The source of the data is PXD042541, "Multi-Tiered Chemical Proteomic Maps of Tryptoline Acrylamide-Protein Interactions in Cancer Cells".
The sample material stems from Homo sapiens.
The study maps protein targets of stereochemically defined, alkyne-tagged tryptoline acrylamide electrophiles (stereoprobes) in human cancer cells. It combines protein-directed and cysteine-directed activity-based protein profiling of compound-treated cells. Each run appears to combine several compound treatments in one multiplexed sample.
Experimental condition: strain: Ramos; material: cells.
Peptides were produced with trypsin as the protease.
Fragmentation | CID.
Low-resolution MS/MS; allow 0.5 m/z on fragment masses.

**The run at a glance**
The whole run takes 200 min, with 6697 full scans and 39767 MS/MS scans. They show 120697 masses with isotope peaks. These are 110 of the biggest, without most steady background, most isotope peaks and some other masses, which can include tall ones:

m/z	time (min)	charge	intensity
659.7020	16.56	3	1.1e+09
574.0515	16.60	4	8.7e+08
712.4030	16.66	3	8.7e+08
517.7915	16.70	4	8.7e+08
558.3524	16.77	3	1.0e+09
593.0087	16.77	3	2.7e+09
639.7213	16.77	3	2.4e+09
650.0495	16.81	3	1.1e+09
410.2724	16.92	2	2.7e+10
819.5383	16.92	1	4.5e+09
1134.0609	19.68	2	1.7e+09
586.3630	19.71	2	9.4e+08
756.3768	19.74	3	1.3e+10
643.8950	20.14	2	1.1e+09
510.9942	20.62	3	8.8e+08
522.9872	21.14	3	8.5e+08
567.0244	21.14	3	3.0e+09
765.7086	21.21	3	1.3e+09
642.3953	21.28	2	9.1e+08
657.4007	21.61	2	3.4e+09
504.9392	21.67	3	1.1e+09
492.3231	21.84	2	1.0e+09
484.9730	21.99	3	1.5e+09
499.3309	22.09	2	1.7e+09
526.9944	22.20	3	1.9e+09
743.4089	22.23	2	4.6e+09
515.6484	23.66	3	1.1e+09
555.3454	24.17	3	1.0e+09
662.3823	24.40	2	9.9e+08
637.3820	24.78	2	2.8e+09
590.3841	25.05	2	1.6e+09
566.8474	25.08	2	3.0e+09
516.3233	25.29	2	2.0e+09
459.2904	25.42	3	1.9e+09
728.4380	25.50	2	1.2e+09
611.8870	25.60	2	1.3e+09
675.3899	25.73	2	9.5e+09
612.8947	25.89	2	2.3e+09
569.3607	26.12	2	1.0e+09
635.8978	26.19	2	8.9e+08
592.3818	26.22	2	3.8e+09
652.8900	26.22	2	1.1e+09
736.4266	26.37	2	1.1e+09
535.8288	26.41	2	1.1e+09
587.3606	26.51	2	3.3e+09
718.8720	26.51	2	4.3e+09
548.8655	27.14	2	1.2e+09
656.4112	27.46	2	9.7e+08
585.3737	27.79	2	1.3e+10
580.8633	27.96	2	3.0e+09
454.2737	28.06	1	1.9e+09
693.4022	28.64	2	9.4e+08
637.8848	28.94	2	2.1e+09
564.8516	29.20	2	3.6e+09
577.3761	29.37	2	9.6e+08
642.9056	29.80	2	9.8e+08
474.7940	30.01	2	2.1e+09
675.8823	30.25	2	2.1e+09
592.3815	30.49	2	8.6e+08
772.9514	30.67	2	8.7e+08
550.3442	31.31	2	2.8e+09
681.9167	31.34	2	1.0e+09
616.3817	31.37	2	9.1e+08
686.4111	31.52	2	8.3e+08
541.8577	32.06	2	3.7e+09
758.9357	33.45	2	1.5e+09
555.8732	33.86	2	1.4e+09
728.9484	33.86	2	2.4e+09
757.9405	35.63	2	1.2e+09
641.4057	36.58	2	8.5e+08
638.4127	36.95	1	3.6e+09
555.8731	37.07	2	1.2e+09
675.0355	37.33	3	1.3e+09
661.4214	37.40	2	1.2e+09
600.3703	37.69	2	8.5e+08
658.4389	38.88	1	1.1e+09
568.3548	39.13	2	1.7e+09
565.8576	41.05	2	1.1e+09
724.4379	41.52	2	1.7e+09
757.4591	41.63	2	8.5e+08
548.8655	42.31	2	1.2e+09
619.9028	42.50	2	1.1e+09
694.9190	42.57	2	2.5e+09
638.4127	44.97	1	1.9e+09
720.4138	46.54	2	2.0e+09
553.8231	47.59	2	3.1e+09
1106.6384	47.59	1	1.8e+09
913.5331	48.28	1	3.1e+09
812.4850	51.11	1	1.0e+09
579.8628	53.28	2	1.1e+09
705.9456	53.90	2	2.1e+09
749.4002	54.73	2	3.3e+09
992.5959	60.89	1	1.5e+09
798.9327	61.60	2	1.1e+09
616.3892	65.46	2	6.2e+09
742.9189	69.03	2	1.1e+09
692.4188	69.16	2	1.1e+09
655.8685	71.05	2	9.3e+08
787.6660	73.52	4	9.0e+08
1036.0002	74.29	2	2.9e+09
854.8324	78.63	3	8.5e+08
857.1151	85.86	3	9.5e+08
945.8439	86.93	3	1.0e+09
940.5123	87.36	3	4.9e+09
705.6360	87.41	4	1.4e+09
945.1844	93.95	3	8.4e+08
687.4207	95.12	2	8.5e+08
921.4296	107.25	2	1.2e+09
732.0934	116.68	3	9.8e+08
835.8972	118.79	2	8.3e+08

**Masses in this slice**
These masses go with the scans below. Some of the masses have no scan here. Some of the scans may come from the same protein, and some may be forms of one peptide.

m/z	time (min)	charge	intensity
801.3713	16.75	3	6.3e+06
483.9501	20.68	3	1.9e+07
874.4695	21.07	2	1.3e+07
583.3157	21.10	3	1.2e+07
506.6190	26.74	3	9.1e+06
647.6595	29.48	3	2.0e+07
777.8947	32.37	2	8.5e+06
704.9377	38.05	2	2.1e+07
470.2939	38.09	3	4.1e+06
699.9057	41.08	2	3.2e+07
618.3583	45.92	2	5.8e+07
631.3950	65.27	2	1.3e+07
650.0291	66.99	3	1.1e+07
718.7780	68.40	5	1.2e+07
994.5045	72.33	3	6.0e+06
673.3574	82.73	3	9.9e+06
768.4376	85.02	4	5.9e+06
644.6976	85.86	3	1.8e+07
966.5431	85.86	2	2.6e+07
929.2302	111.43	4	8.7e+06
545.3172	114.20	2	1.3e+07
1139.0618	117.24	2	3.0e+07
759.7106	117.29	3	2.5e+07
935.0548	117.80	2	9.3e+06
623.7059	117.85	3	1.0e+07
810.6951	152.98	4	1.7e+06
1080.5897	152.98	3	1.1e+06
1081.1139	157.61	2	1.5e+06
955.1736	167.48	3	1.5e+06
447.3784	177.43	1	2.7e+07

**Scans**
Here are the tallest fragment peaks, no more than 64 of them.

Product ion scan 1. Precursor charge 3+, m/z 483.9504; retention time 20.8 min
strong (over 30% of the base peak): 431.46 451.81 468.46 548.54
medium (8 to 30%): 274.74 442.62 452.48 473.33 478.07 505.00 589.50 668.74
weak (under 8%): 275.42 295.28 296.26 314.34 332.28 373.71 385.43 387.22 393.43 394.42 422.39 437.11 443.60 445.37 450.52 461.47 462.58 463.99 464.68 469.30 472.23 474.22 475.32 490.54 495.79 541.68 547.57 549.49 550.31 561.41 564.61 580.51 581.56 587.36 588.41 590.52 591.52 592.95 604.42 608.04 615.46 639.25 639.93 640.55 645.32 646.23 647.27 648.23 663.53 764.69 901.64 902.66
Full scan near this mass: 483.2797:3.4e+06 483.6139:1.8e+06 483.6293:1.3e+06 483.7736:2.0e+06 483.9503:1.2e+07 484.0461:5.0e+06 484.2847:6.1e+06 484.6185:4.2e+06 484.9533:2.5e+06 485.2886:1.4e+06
Assignments: 548.54 [y2 +PK[TMTpro]], 274.74 [y2++], 663.53 [y3 +D], 431.46 [y5++ +PT], 505.00 [y6++ +F], 589.50 [b2 +[TMTpro]-HF], 394.42 [b4++ +PT], 902.66 [b5 +D], 451.81 [b5++], 442.62 [b1 or b5-H2O++], 478.07 [prec-H2O+++], 549.49 [y2 M+1], 590.52 [b2 M+1]
Rank 1: [TMTpro]-HFPTDPK[TMTpro]
Estimated confidence: confident
Alternatives: none

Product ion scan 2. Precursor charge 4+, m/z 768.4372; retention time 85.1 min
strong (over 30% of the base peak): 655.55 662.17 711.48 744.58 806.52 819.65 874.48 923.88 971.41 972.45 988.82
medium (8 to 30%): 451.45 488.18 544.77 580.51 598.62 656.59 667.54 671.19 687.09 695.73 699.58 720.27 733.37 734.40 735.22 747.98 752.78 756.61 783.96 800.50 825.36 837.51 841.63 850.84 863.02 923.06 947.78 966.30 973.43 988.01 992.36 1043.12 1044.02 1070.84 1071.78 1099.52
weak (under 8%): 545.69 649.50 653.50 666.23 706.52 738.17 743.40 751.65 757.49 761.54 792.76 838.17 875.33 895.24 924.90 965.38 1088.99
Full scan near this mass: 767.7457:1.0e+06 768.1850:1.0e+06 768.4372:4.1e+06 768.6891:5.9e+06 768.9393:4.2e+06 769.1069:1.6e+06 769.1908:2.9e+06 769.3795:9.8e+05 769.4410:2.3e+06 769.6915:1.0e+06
Assignments: 451.45 [y1 +K[TMTpro]], 598.62 [y2 +F], 655.55 [y3 +G], 841.63 [y5 +AD], 687.09 [y7++ +K[TMTpro]V], 837.51 [y10++ +SVD], 895.24 [y11++ +D], 923.88 [y12++ +G], 992.36 [y13++ +H], 662.17 [y13+++], 695.73 [y14+++ +T], 1099.52 [y15++ +L], 761.54 [b4], 699.58 [b10++], 792.76 [b12++ +SV], 711.48 [b14+++ +DK[TMTpro]], 806.52 [b17+++ +VAD], 580.51 [y2-H2O], 1070.84 [b7-H2O], 744.58 [b15+++ or y8++], 874.48 [b19+++ or b5], 656.59 [y3 M+1]
Rank 1: [TMTpro]-EEVVLLTHGDSVDK[TMTpro]VADGFK[TMTpro]
Estimated confidence: confident
Alternatives: none

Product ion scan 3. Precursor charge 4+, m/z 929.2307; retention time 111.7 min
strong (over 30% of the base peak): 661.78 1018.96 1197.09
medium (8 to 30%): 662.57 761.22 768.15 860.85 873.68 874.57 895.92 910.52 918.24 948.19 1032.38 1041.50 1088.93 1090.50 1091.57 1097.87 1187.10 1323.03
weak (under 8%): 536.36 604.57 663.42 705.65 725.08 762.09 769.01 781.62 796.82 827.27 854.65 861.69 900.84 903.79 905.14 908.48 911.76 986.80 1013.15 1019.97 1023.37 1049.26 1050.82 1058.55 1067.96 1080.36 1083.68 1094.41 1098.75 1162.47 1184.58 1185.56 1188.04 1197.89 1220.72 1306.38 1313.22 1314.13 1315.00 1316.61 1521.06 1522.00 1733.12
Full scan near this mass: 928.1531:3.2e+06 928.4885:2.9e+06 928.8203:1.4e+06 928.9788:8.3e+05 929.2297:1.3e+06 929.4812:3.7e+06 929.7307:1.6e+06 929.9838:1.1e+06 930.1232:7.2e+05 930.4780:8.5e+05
Assignments: 661.78 [y5], 873.68 [y7 +PD], 986.80 [y8 +L], 1521.06 [y12], 761.22 [y12++], 1090.50 [y19++], 604.57 [b5++], 1323.03 [b6 +D], 768.15 [b8++ +PD], 796.82 [b9++ +G], 1041.50 [b14++], 1097.87 [b15++ +I], 910.52 [b19+++], 948.19 [b20+++ +L], 1018.96 [b22+++ +PD], 895.92 [y15-H2O++], 1032.38 [b14-H2O++], 1088.93 [b15-H2O++], 874.57 [y7 M+1], 1522.00 [y12 M+1]
Rank 1: [TMTpro]-VK[TMTpro]LEEDPDGEEGSSIPWNHLPDPEIFR
Estimated confidence: fairly confident
Alternatives: none

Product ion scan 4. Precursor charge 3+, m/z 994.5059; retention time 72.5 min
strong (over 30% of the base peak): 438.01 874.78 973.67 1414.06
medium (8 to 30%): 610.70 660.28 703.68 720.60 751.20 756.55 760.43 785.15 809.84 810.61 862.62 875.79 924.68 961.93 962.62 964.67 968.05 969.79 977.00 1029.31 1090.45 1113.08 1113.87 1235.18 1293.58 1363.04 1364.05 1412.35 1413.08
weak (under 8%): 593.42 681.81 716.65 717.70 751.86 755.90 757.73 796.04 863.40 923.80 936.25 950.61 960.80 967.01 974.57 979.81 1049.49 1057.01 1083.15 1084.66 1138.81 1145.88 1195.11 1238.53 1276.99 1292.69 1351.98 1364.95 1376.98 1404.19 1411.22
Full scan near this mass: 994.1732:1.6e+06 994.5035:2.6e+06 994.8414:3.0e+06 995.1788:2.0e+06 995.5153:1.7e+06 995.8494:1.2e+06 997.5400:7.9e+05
Assignments: 874.78 [y5], 438.01 [y5++], 610.70 [y8++ +ETD], 1276.99 [y9 +G], 785.15 [y11++ +EY], 1029.31 [y15++], 1113.08 [y17++ +PA], 593.42 [b3 +[TMTpro]-GC[Carbamidomethyl]A], 756.55 [b4 +Y], 924.68 [b6 +PA], 1413.08 [b10], 1404.19 [b20++], 703.68 [y3-NH3], 720.60 [y3 or y10++], 757.73 [b4 M+1], 875.79 [y5 M+1]
Rank 1: [TMTpro]-GC[Carbamidomethyl]AYPAPYLDEYGETDPGLK[TMTpro]R isolated at M+1
Estimated confidence: confident
Alternatives: none

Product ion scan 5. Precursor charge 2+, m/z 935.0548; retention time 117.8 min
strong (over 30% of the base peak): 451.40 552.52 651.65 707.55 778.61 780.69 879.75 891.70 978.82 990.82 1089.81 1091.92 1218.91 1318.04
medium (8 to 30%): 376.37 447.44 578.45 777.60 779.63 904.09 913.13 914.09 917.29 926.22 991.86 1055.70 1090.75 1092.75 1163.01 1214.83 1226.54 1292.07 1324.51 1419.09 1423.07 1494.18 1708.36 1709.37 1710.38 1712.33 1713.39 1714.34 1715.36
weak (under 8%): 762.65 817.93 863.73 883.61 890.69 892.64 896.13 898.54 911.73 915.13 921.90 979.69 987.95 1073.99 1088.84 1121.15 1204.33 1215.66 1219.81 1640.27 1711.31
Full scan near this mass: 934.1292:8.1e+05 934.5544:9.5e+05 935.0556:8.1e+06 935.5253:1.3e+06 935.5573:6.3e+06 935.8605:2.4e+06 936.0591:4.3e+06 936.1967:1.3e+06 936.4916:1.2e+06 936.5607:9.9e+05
Assignments: 451.40 [y1 +K[TMTpro]], 552.52 [y2 +T], 651.65 [y3 +V], 780.69 [y4 +E], 879.75 [y5 +V], 978.82 [y6 +V], 1091.92 [y7 +L], 1163.01 [y8 +A], 1292.07 [y9 +E], 1423.07 [y10 +M], 1494.18 [y11 +A], 376.37 [b1 +[TMTpro]-A], 447.44 [b2 +A], 578.45 [b3 +M], 707.55 [b4 +E], 778.61 [b5 +A], 891.70 [b6 +L], 990.82 [b7 +V], 1089.81 [b8 +V], 1218.91 [b9 +E], 1318.04 [b10 +V], 1419.09 [b11 +T], 762.65 [y4-H2O], 1073.99 [y7-H2O], 863.73 [a6], 926.22 [prec-H2O++], 779.63 [b5 M+1], 892.64 [b6 M+1], 979.69 [y6 M+1], 991.86 [b7 M+1], 1090.75 [b8 M+1], 1092.75 [y7 M+1], 1219.81 [b9 M+1]
Rank 1: [TMTpro]-AAMEALVVEVTK[TMTpro]
Estimated confidence: confident
Alternatives: none

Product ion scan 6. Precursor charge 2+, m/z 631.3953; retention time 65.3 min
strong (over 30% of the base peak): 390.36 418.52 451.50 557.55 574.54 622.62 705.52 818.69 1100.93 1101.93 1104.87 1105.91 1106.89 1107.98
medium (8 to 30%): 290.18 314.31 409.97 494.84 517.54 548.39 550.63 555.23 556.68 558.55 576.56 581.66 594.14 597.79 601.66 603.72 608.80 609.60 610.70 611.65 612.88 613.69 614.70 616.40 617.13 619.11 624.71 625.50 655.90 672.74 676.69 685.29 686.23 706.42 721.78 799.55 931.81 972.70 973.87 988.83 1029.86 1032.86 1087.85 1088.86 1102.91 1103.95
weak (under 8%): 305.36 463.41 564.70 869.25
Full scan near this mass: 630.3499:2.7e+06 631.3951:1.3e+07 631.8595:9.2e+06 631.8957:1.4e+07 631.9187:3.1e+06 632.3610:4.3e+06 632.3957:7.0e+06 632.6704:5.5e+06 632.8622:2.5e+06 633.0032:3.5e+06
Assignments: 557.55 [y5], 799.55 [y7 +IE], 463.41 [b2 +[TMTpro]-GT], 576.56 [b3 +I], 705.52 [b4 +E], 818.69 [b5 +I], 931.81 [b6 +L], 988.83 [b7 +G], 1087.85 [b8 +V], 314.31 [y3-NH3], 622.62 [prec-H2O++], 706.42 [b4 M+1], 1088.86 [b8 M+1]
Rank 1: [TMTpro]-GTIEILGVR
Estimated confidence: confident
Alternatives: none

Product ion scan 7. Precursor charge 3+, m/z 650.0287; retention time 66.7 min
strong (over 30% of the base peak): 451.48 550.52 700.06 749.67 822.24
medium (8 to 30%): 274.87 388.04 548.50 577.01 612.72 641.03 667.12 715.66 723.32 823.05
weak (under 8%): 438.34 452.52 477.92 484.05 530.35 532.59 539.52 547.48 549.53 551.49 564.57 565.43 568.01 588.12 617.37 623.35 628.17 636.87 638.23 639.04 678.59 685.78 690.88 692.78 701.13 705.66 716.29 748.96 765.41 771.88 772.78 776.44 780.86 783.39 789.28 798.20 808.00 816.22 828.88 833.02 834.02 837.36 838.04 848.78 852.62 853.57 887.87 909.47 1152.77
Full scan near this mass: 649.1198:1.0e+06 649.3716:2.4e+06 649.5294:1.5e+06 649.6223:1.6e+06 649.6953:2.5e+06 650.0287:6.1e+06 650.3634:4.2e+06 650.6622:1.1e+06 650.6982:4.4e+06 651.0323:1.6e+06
Assignments: 451.48 [y1 +K[TMTpro]], 550.52 [y2 +V], 723.32 [b4], 852.62 [b5 +E], 909.47 [b6 +G], 548.50 [b8++ +GE], 1152.77 [b9 +G], 577.01 [b9++], 700.06 [b11++ +FV], 749.67 [b12++ +V], 547.48 [b2-H2O], 551.49 [y2 M+1]
Rank 1: [TMTpro]-M[Oxidation]LGTEGGEGFVVK[TMTpro]
Estimated confidence: confident
Alternatives: none

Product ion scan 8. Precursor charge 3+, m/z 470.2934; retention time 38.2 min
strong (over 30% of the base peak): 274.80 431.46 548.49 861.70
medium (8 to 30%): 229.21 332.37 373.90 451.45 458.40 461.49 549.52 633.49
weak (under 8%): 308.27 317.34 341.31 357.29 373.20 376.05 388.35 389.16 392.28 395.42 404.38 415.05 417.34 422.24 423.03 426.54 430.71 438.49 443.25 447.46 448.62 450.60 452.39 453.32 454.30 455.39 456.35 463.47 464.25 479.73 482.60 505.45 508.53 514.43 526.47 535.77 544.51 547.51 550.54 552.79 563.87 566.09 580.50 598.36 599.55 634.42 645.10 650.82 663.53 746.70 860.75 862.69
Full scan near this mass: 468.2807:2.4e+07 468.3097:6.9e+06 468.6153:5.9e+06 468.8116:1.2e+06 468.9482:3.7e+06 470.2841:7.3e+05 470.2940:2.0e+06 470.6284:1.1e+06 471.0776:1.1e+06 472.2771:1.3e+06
Assignments: 451.45 [y1 +K[TMTpro]], 548.49 [y2 +P], 274.80 [y2++], 663.53 [y3 +D], 332.37 [y3++], 404.38 [b1 +[TMTpro]-V], 505.45 [b2 +T], 633.49 [b3 +Q], 373.90 [b4++ +L], 861.70 [b5 +D], 431.46 [b5++], 452.39 [y1 M+1], 549.52 [y2 M+1], 634.42 [b3 M+1], 862.69 [b5 M+1]
Rank 1: [TMTpro]-VTQLDPK[TMTpro]
Estimated confidence: confident
Alternatives: none

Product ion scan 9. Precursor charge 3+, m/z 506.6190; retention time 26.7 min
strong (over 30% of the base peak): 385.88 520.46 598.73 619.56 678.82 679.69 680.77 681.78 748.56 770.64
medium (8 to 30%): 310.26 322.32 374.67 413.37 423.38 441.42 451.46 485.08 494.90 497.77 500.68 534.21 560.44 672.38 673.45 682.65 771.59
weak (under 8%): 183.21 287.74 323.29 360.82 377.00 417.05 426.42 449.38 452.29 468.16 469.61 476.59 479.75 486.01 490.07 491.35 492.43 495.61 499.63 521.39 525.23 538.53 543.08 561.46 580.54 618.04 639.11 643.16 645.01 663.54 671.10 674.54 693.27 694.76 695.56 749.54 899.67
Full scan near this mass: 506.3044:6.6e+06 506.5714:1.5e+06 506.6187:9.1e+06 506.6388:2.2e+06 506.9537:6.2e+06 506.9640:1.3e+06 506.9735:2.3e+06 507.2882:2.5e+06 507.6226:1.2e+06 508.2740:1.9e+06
Assignments: 413.37 [y3 +THR], 560.44 [y4 +F], 673.45 [y5 +L], 770.64 [y6 +P], 385.88 [y6++], 899.67 [y7 +E], 520.46 [b2 +[TMTpro]-SQ], 619.56 [b3 +V], 748.56 [b4 +E], 423.38 [b5++ +P], 672.38 [b9++], 441.42 [y7-H2O++], 492.43 [a2], 521.39 [b2 M+1], 561.46 [y4 M+1], 674.54 [y5 M+1], 749.54 [b4 M+1], 771.59 [y6 M+1]
Rank 1: [TMTpro]-SQVEPLFTHR
Estimated confidence: confident
Alternatives: none

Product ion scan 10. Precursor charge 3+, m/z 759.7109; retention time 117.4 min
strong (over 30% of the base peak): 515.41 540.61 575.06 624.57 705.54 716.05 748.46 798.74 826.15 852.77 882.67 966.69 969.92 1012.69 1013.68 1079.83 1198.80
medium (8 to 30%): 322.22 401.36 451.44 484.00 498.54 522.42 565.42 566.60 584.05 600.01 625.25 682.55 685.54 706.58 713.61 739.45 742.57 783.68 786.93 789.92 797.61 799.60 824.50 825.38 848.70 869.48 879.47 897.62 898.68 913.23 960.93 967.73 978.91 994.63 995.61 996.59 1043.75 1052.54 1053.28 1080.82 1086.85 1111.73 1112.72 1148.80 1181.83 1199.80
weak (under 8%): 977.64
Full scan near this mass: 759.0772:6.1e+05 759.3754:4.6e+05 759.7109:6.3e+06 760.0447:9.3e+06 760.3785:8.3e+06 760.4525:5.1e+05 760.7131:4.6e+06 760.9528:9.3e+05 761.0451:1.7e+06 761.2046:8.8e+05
Assignments: 522.42 [y4], 682.55 [y5 +C[Carbamidomethyl]], 783.68 [y6 +T], 897.62 [y7 +N], 1012.69 [y8 +D], 1111.73 [y9 +V], 1198.80 [y10 +S], 600.01 [y10++], 713.61 [y12++ +NI], 705.54 [b4], 852.77 [b5 +F], 966.69 [b6 +N], 1079.83 [b7 +I], 584.05 [b8++ +S], 798.74 [b12++], 978.91 [b15++ +C[Carbamidomethyl]SL], 994.63 [y8-H2O], 1148.80 [b8-H2O], 575.06 [b8-H2O++], 624.57 [b9-H2O++], 913.23 [b14-H2O++], 969.92 [b15-H2O++], 706.58 [b4 M+1], 967.73 [b6 M+1], 1013.68 [y8 M+1], 1080.82 [b7 M+1], 1112.72 [y9 M+1], 1199.80 [y10 M+1]
Rank 1: [TMTpro]-EDGVFNISVDNTC[Carbamidomethyl]SLFR
Estimated confidence: confident
Alternatives: none

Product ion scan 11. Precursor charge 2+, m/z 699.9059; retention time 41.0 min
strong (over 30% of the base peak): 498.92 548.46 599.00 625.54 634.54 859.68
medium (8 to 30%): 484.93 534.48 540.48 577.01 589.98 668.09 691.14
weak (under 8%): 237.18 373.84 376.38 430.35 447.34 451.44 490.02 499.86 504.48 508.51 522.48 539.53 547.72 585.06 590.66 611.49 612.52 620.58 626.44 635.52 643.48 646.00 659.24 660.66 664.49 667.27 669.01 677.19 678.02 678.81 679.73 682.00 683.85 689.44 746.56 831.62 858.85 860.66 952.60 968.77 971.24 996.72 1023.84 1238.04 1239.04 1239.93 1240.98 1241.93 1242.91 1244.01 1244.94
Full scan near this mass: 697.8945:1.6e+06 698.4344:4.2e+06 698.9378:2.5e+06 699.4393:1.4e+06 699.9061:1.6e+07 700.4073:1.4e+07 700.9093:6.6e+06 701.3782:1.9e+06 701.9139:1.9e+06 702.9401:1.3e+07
Assignments: 540.48 [y5], 376.38 [b1 +[TMTpro]-A], 689.44 [b5], 746.56 [b6 +G], 859.68 [b7 +L], 996.72 [b8 +H], 498.92 [b8++], 548.46 [b9++ +V], 599.00 [b10++ +T], 634.54 [b11++ +A], 589.98 [b10-H2O++], 625.54 [b11-H2O++], 831.62 [a7], 968.77 [a8], 691.14 [prec-H2O++], 860.66 [b7 M+1]
Rank 1: [TMTpro]-AAGGQGLHVTAL
Estimated confidence: confident
Alternatives: none

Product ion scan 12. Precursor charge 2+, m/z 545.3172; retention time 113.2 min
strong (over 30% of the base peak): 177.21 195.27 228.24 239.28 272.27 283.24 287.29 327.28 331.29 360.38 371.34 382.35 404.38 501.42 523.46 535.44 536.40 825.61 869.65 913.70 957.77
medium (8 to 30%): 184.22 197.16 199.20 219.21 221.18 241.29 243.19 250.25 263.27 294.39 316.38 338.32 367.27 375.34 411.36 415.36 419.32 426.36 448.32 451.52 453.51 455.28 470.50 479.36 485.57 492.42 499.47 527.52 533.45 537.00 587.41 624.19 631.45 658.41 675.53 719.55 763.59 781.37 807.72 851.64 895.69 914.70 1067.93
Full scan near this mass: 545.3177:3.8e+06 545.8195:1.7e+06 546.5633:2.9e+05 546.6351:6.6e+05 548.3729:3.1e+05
Assignments: no ion series assigned
Rank 1: unidentified

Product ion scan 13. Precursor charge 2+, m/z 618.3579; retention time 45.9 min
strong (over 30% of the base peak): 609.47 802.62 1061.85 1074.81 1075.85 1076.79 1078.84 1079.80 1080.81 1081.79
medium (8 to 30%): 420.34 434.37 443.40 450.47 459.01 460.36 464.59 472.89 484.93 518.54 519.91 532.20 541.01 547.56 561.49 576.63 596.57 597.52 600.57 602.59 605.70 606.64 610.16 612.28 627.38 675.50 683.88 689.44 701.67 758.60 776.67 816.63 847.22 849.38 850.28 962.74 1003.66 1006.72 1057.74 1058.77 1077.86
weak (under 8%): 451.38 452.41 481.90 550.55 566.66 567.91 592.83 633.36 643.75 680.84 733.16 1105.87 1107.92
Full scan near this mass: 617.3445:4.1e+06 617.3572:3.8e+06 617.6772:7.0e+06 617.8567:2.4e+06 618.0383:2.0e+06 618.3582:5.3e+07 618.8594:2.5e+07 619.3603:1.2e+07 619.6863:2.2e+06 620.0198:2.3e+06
Assignments: 460.36 [y3 +WVR], 561.49 [y4 +T], 689.44 [y5 +Q], 802.62 [y6 +L], 434.37 [b1 +[TMTpro]-E], 547.56 [b2 +L], 675.50 [b3 +Q], 776.67 [b4 +T], 962.74 [b5 +W], 1061.85 [b6 +V], 443.40 [y3-NH3], 758.60 [b4-H2O], 609.47 [prec-H2O++]
Rank 1: [TMTpro]-ELQTWVR
Estimated confidence: fairly confident
Alternatives: [TMTpro]-EIQTWVR, doubtful
I/L variants: identical fragment masses.

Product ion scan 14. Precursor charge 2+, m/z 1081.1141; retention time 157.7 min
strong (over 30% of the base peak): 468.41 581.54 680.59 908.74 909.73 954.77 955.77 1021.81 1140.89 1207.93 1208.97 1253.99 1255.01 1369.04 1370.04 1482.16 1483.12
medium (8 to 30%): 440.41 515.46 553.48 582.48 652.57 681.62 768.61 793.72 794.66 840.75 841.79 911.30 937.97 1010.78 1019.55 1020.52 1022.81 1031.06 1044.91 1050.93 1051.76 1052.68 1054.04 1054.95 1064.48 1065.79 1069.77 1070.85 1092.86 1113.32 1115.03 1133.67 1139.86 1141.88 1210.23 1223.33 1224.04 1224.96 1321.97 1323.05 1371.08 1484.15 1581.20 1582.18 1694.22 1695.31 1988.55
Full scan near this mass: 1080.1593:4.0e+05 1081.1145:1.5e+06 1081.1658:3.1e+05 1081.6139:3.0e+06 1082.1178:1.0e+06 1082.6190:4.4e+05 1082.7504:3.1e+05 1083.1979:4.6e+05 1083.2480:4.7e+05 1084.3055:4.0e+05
Assignments: 515.46 [y4], 840.75 [y7 +PVE], 954.77 [y8 +N], 1069.77 [y9 +D], 1140.89 [y10 +A], 1253.99 [y11 +I], 1369.04 [y12 +D], 1482.16 [y13 +L], 1581.20 [y14 +V], 1694.22 [y15 +L], 468.41 [b1 +[TMTpro]-Y], 581.54 [b2 +L], 680.59 [b3 +V], 793.72 [b4 +L], 908.74 [b5 +D], 1021.81 [b6 +I], 1092.86 [b7 +A], 1207.93 [b8 +D], 1321.97 [b9 +N], 1052.68 [y9-NH3], 440.41 [a1], 553.48 [a2], 652.57 [a3], 582.48 [b2 M+1], 681.62 [b3 M+1], 794.66 [b4 M+1], 841.79 [y7 M+1], 909.73 [b5 M+1], 955.77 [y8 M+1], 1022.81 [b6 M+1], 1070.85 [y9 M+1], 1141.88 [y10 M+1], 1370.04 [y12 M+1]
Rank 1: [TMTpro]-YLVLDIADNPVENIIR
Estimated confidence: confident
Alternatives: none

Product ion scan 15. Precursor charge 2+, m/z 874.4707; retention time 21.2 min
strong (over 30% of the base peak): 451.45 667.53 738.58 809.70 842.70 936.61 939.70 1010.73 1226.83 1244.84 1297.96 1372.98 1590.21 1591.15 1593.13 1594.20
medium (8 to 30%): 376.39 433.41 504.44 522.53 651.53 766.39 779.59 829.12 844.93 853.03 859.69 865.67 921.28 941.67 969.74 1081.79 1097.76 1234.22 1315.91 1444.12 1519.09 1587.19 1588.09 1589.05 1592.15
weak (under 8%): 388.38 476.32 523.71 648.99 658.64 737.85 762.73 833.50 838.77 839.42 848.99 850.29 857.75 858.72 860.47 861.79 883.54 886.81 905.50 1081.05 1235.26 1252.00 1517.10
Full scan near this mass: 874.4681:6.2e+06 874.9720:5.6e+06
Assignments: 451.45 [y1 +K[TMTpro]], 522.53 [y2 +A], 651.53 [y3 +E], 779.59 [y4 +Q], 939.70 [y5 +C[Carbamidomethyl]], 1010.73 [y6 +A], 1081.79 [y7 +A], 1244.84 [y8 +Y], 1315.91 [y9 +A], 658.64 [y9++], 1372.98 [y10 +G], 376.39 [b1 +[TMTpro]-A], 433.41 [b2 +G], 504.44 [b3 +A], 667.53 [b4 +Y], 738.58 [b5 +A], 809.70 [b6 +A], 969.74 [b7 +C[Carbamidomethyl]], 1097.76 [b8 +Q], 1226.83 [b9 +E], 1297.96 [b10 +A], 762.73 [y4-NH3], 476.32 [a3], 941.67 [a7], 865.67 [prec-H2O++], 523.71 [y2 M+1]
Rank 1: [TMTpro]-AGAYAAC[Carbamidomethyl]QEAK[TMTpro]
Estimated confidence: confident
Alternatives: none

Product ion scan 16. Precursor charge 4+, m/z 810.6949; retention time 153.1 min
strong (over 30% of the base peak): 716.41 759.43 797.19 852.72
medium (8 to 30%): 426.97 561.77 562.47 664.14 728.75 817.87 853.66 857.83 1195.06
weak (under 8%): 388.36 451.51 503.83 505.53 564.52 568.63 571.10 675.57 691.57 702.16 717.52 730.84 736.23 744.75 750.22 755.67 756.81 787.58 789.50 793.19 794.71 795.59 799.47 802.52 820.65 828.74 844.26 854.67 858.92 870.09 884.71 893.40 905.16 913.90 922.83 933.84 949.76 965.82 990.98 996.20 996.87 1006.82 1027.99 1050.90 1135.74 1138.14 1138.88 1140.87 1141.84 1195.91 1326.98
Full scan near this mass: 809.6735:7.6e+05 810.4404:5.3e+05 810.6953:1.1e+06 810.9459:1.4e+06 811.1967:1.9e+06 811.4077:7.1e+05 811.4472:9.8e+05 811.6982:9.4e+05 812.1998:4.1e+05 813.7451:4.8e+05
Assignments: 755.67 [y6], 852.72 [y7 +P], 426.97 [y7++], 965.82 [y8 +L], 828.74 [y11++ +EK[TMTpro]E], 1050.90 [y14++ +WEE], 795.59 [b4], 1140.87 [b7 +MTI], 664.14 [b8++ +W], 728.75 [b9++ +E], 793.19 [b10++ +E], 857.83 [b11++ +E], 1195.06 [b14++ +K[TMTpro]EL], 853.66 [y7 M+1], 1141.84 [b7 M+1]
Rank 1: [TMTpro]-YVVEMTIWEEEK[TMTpro]ELPPELQIR
Estimated confidence: confident
Alternatives: none

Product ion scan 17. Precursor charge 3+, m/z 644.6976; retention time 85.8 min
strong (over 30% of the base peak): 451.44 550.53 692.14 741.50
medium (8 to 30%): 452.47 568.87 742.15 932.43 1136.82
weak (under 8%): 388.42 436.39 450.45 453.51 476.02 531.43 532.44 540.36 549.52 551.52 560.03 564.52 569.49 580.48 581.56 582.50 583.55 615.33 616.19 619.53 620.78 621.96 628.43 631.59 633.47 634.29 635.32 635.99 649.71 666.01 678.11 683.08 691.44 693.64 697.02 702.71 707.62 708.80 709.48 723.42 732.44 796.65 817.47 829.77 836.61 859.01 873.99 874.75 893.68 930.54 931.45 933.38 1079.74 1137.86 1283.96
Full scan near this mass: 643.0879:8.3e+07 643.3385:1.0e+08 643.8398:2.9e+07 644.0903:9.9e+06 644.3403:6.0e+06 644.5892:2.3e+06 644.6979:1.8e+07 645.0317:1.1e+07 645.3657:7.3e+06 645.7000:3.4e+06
Relative to scan 7, this peptide measures about 15.99 Da lighter. Shared peaks include scan 7's y1 and y2. Shifted by that mass, divided by the ion's charge: scan 7's b4 to 707.62, b9 to 1136.82, b9++ to 568.87, b11++ to 692.14, b12++ to 741.50.
Assignments: 451.44 [y1 +K[TMTpro]], 550.53 [y2 +V], 436.39 [b1 +[TMTpro]-M], 549.52 [b2 +L], 707.62 [b4 +GT], 476.02 [b7++ +EGG], 1136.82 [b9 +EG], 568.87 [b9++], 692.14 [b11++ +FV], 741.50 [b12++ +V], 932.43 [b7-H2O], 452.47 [y1 M+1], 551.52 [y2 M+1], 933.38 [b7-H2O M+1], 1137.86 [b9 M+1]
Rank 1: [TMTpro]-MLGTEGGEGFVVK[TMTpro]
Estimated confidence: confident
Alternatives: none

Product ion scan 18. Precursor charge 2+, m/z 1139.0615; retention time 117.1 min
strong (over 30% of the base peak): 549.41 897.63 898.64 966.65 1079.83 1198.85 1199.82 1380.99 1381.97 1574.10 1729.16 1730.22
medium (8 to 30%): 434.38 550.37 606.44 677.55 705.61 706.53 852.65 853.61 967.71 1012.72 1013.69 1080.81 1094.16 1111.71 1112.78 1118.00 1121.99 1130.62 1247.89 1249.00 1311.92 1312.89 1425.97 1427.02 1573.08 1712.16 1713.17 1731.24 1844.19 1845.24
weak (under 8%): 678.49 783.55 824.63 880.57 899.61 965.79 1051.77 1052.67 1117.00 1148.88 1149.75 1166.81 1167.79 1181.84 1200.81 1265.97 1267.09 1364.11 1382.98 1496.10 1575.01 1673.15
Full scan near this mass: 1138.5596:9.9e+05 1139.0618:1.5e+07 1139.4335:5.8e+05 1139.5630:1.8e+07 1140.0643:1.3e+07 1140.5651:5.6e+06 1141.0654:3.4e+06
The same neutral mass as scan 10, in a different charge state and at about the same time. The peaks in common include scan 10's b5, b6, b7, y6, y7, y8, y9 and y10.
Assignments: 783.55 [y6], 897.63 [y7 +N], 1012.72 [y8 +D], 1111.71 [y9 +V], 1198.85 [y10 +S], 1311.92 [y11 +I], 1425.97 [y12 +N], 1573.08 [y13 +F], 1729.16 [y15 +GV], 1844.19 [y16 +D], 434.38 [b1 +[TMTpro]-E], 549.41 [b2 +D], 606.44 [b3 +G], 705.61 [b4 +V], 852.65 [b5 +F], 966.65 [b6 +N], 1079.83 [b7 +I], 1166.81 [b8 +S], 1265.97 [b9 +V], 1380.99 [b10 +D], 880.57 [y7-NH3], 1181.84 [y10-NH3], 1148.88 [b8-H2O], 1247.89 [b9-H2O], 677.55 [a4], 824.63 [a5], 1051.77 [a7], 550.37 [b2 M+1], 706.53 [b4 M+1], 853.61 [b5 M+1], 898.64 [y7 M+1], 967.71 [b6 M+1], 1013.69 [y8 M+1], 1080.81 [b7 M+1], 1167.79 [b8 M+1], 1199.82 [y10 M+1], 1249.00 [b9-H2O M+1], 1267.09 [b9 M+1]
Rank 1: [TMTpro]-EDGVFNISVDNTC[Carbamidomethyl]SLFR
Estimated confidence: confident
Alternatives: none

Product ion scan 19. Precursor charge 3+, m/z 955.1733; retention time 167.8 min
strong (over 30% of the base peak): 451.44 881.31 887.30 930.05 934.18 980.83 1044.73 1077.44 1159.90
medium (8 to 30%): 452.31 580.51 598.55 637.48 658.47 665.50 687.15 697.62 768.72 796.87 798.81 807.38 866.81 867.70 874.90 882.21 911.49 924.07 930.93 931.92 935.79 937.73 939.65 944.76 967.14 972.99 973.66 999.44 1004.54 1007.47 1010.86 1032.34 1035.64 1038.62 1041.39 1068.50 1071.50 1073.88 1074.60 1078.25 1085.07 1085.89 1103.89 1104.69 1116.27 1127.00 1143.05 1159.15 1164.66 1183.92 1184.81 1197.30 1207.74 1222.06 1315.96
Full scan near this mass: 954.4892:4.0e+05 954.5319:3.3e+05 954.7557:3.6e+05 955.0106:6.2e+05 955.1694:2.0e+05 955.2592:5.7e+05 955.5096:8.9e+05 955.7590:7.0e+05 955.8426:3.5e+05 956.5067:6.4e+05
Assignments: 451.44 [y1 +K[TMTpro]], 665.50 [y3 +DV], 939.65 [b6], 687.15 [b10++], 807.38 [b12++ +IQ], 881.31 [b13++ +F], 452.31 [y1 M+1]
Rank 1: [TMTpro]-EAFTDADNFGIQFPLDLDVK[TMTpro]
Estimated confidence: leaning
Alternatives: none

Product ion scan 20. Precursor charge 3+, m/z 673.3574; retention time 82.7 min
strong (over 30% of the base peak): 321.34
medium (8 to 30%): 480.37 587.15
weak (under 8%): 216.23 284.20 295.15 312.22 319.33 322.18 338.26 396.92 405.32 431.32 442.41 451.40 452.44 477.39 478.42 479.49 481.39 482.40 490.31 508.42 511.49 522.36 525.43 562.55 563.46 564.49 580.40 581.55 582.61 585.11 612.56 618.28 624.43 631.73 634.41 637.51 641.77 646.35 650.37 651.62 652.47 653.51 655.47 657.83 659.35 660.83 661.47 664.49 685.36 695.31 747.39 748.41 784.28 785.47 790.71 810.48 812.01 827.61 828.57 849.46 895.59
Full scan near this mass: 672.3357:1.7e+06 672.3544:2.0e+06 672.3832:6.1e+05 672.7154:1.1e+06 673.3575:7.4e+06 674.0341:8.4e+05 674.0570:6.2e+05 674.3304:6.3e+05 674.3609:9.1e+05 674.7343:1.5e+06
Assignments: no ion series assigned
Rank 1: none found

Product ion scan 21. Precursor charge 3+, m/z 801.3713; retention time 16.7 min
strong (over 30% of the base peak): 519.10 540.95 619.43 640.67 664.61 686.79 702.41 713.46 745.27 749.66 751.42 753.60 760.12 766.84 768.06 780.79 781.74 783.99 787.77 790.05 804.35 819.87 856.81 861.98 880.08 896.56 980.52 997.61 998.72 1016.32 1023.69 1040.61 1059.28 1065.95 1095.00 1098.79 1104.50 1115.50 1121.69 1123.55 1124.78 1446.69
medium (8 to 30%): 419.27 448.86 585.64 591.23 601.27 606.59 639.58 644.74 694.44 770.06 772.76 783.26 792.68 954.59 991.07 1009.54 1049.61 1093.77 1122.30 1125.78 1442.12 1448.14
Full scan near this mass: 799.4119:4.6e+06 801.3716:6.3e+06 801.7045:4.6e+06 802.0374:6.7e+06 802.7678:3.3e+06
Assignments: 702.41 [y5], 896.56 [y7 +GH], 448.86 [y7++], 997.61 [y8 +T], 1098.79 [y9 +T], 980.52 [b16++], 998.72 [y8 M+1]
Rank 1: [TMTpro]-YGDGGSTFQSTTGHC[Carbamidomethyl]VHMR
Estimated confidence: fairly confident
Alternatives: none

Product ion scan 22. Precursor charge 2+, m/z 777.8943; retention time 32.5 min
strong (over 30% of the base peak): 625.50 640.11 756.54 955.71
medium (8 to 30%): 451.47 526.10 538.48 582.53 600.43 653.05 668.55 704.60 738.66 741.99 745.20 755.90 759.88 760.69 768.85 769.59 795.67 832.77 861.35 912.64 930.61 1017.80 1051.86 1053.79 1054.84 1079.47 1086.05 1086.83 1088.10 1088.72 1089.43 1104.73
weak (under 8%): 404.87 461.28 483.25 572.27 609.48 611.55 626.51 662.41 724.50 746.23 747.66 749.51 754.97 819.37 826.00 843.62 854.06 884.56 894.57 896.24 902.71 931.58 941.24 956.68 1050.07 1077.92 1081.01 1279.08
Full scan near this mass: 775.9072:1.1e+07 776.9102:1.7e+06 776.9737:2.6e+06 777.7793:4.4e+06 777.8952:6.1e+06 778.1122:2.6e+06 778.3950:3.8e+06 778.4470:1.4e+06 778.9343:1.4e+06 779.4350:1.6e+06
Assignments: 451.47 [y1 +K[TMTpro]], 538.48 [y2 +S], 625.50 [y3 +S], 738.66 [y4 +I], 795.67 [y5 +G], 955.71 [y6 +C[Carbamidomethyl]], 609.48 [y8++ +YV], 653.05 [y9++ +S], 600.43 [b5], 930.61 [b8 +C[Carbamidomethyl]GI], 1104.73 [b10 +SS], 483.25 [b4-H2O], 912.64 [b8-H2O], 768.85 [prec-H2O++], 626.51 [y3 M+1], 931.58 [b8 M+1], 956.68 [y6 M+1]
Rank 1: SYSYVC[Carbamidomethyl]GISSK[TMTpro]
Estimated confidence: confident
Alternatives: none

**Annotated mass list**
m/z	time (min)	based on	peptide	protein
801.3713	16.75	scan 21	[TMTpro]-YGDGGSTFQSTTGHC[Carbamidomethyl]VHMR	HNRNPH1
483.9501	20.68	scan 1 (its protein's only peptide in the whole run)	[TMTpro]-HFPTDPK[TMTpro]	SNX22 (rests on one peptide)
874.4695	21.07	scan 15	[TMTpro]-AGAYAAC[Carbamidomethyl]QEAK[TMTpro]	UBR1
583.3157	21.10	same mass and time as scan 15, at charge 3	[TMTpro]-AGAYAAC[Carbamidomethyl]QEAK[TMTpro]	UBR1
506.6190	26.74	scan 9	[TMTpro]-SQVEPLFTHR	WDR73
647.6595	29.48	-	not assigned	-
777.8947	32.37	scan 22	SYSYVC[Carbamidomethyl]GISSK[TMTpro]	GMPS
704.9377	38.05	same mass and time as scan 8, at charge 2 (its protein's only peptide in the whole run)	[TMTpro]-VTQLDPK[TMTpro]	WASF2 (or a close relative) (rests on one peptide)
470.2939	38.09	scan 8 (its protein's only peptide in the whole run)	[TMTpro]-VTQLDPK[TMTpro]	WASF2 (or a close relative) (rests on one peptide)
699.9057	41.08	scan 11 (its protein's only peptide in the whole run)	[TMTpro]-AAGGQGLHVTAL	PTPRCAP (rests on one peptide)
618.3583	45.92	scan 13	[TMTpro]-ELQTWVR	ZNF24 (or a close relative)
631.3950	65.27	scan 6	[TMTpro]-GTIEILGVR	a variant or close relative of RPLP0P6
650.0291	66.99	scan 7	[TMTpro]-M[Oxidation]LGTEGGEGFVVK[TMTpro]	HNRNPH1
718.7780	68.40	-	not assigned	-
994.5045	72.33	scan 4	[TMTpro]-GC[Carbamidomethyl]AYPAPYLDEYGETDPGLK[TMTpro]R isolated at M+1	UBR1
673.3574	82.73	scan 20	not assigned	-
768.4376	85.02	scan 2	[TMTpro]-EEVVLLTHGDSVDK[TMTpro]VADGFK[TMTpro]	GMPS
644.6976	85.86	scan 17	[TMTpro]-MLGTEGGEGFVVK[TMTpro]	HNRNPH1
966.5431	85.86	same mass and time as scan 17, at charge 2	[TMTpro]-MLGTEGGEGFVVK[TMTpro]	HNRNPH1
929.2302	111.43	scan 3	[TMTpro]-VK[TMTpro]LEEDPDGEEGSSIPWNHLPDPEIFR	ZNF24
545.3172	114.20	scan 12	not assigned	-
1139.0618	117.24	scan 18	[TMTpro]-EDGVFNISVDNTC[Carbamidomethyl]SLFR	GMPS
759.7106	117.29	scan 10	[TMTpro]-EDGVFNISVDNTC[Carbamidomethyl]SLFR	GMPS
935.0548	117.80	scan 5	[TMTpro]-AAMEALVVEVTK[TMTpro]	DHX9
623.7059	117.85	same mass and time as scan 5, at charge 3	[TMTpro]-AAMEALVVEVTK[TMTpro]	DHX9
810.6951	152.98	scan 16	[TMTpro]-YVVEMTIWEEEK[TMTpro]ELPPELQIR	UBR1
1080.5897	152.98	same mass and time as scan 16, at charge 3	[TMTpro]-YVVEMTIWEEEK[TMTpro]ELPPELQIR	UBR1
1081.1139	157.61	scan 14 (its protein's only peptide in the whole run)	[TMTpro]-YLVLDIADNPVENIIR	STYX (rests on one peptide)
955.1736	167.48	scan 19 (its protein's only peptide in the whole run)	[TMTpro]-EAFTDADNFGIQFPLDLDVK[TMTpro] (uncertain)	PLSCR1, if the peptide is right (rests on one peptide)
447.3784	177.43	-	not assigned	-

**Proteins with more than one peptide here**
- Scans 2, 10, 18 and 22: 3 peptides of GMP synthase [glutamine-hydrolyzing] (GMPS, P49915). These scans cover residues 125-141, 146-165 and 525-535 of its 693 residues.
- Scans 3 and 13: 2 peptides of Zinc finger protein 24 (ZNF24, P17028). These scans cover residues 26-52 and 107-113 of its 368 residues. 1 of the peptides could also come from a close relative.
- Scans 4, 15 and 16: 3 peptides of E3 ubiquitin-protein ligase UBR1 (UBR1, Q8IWV7). These scans cover residues 200-220, 273-283 and 1684-1704 of its 1749 residues.
- Scans 7, 17 and 21: 2 peptides of Heterogeneous nuclear ribonucleoprotein H (HNRNPH1, P31943). These scans cover residues 2-14 and 276-294 of its 449 residues.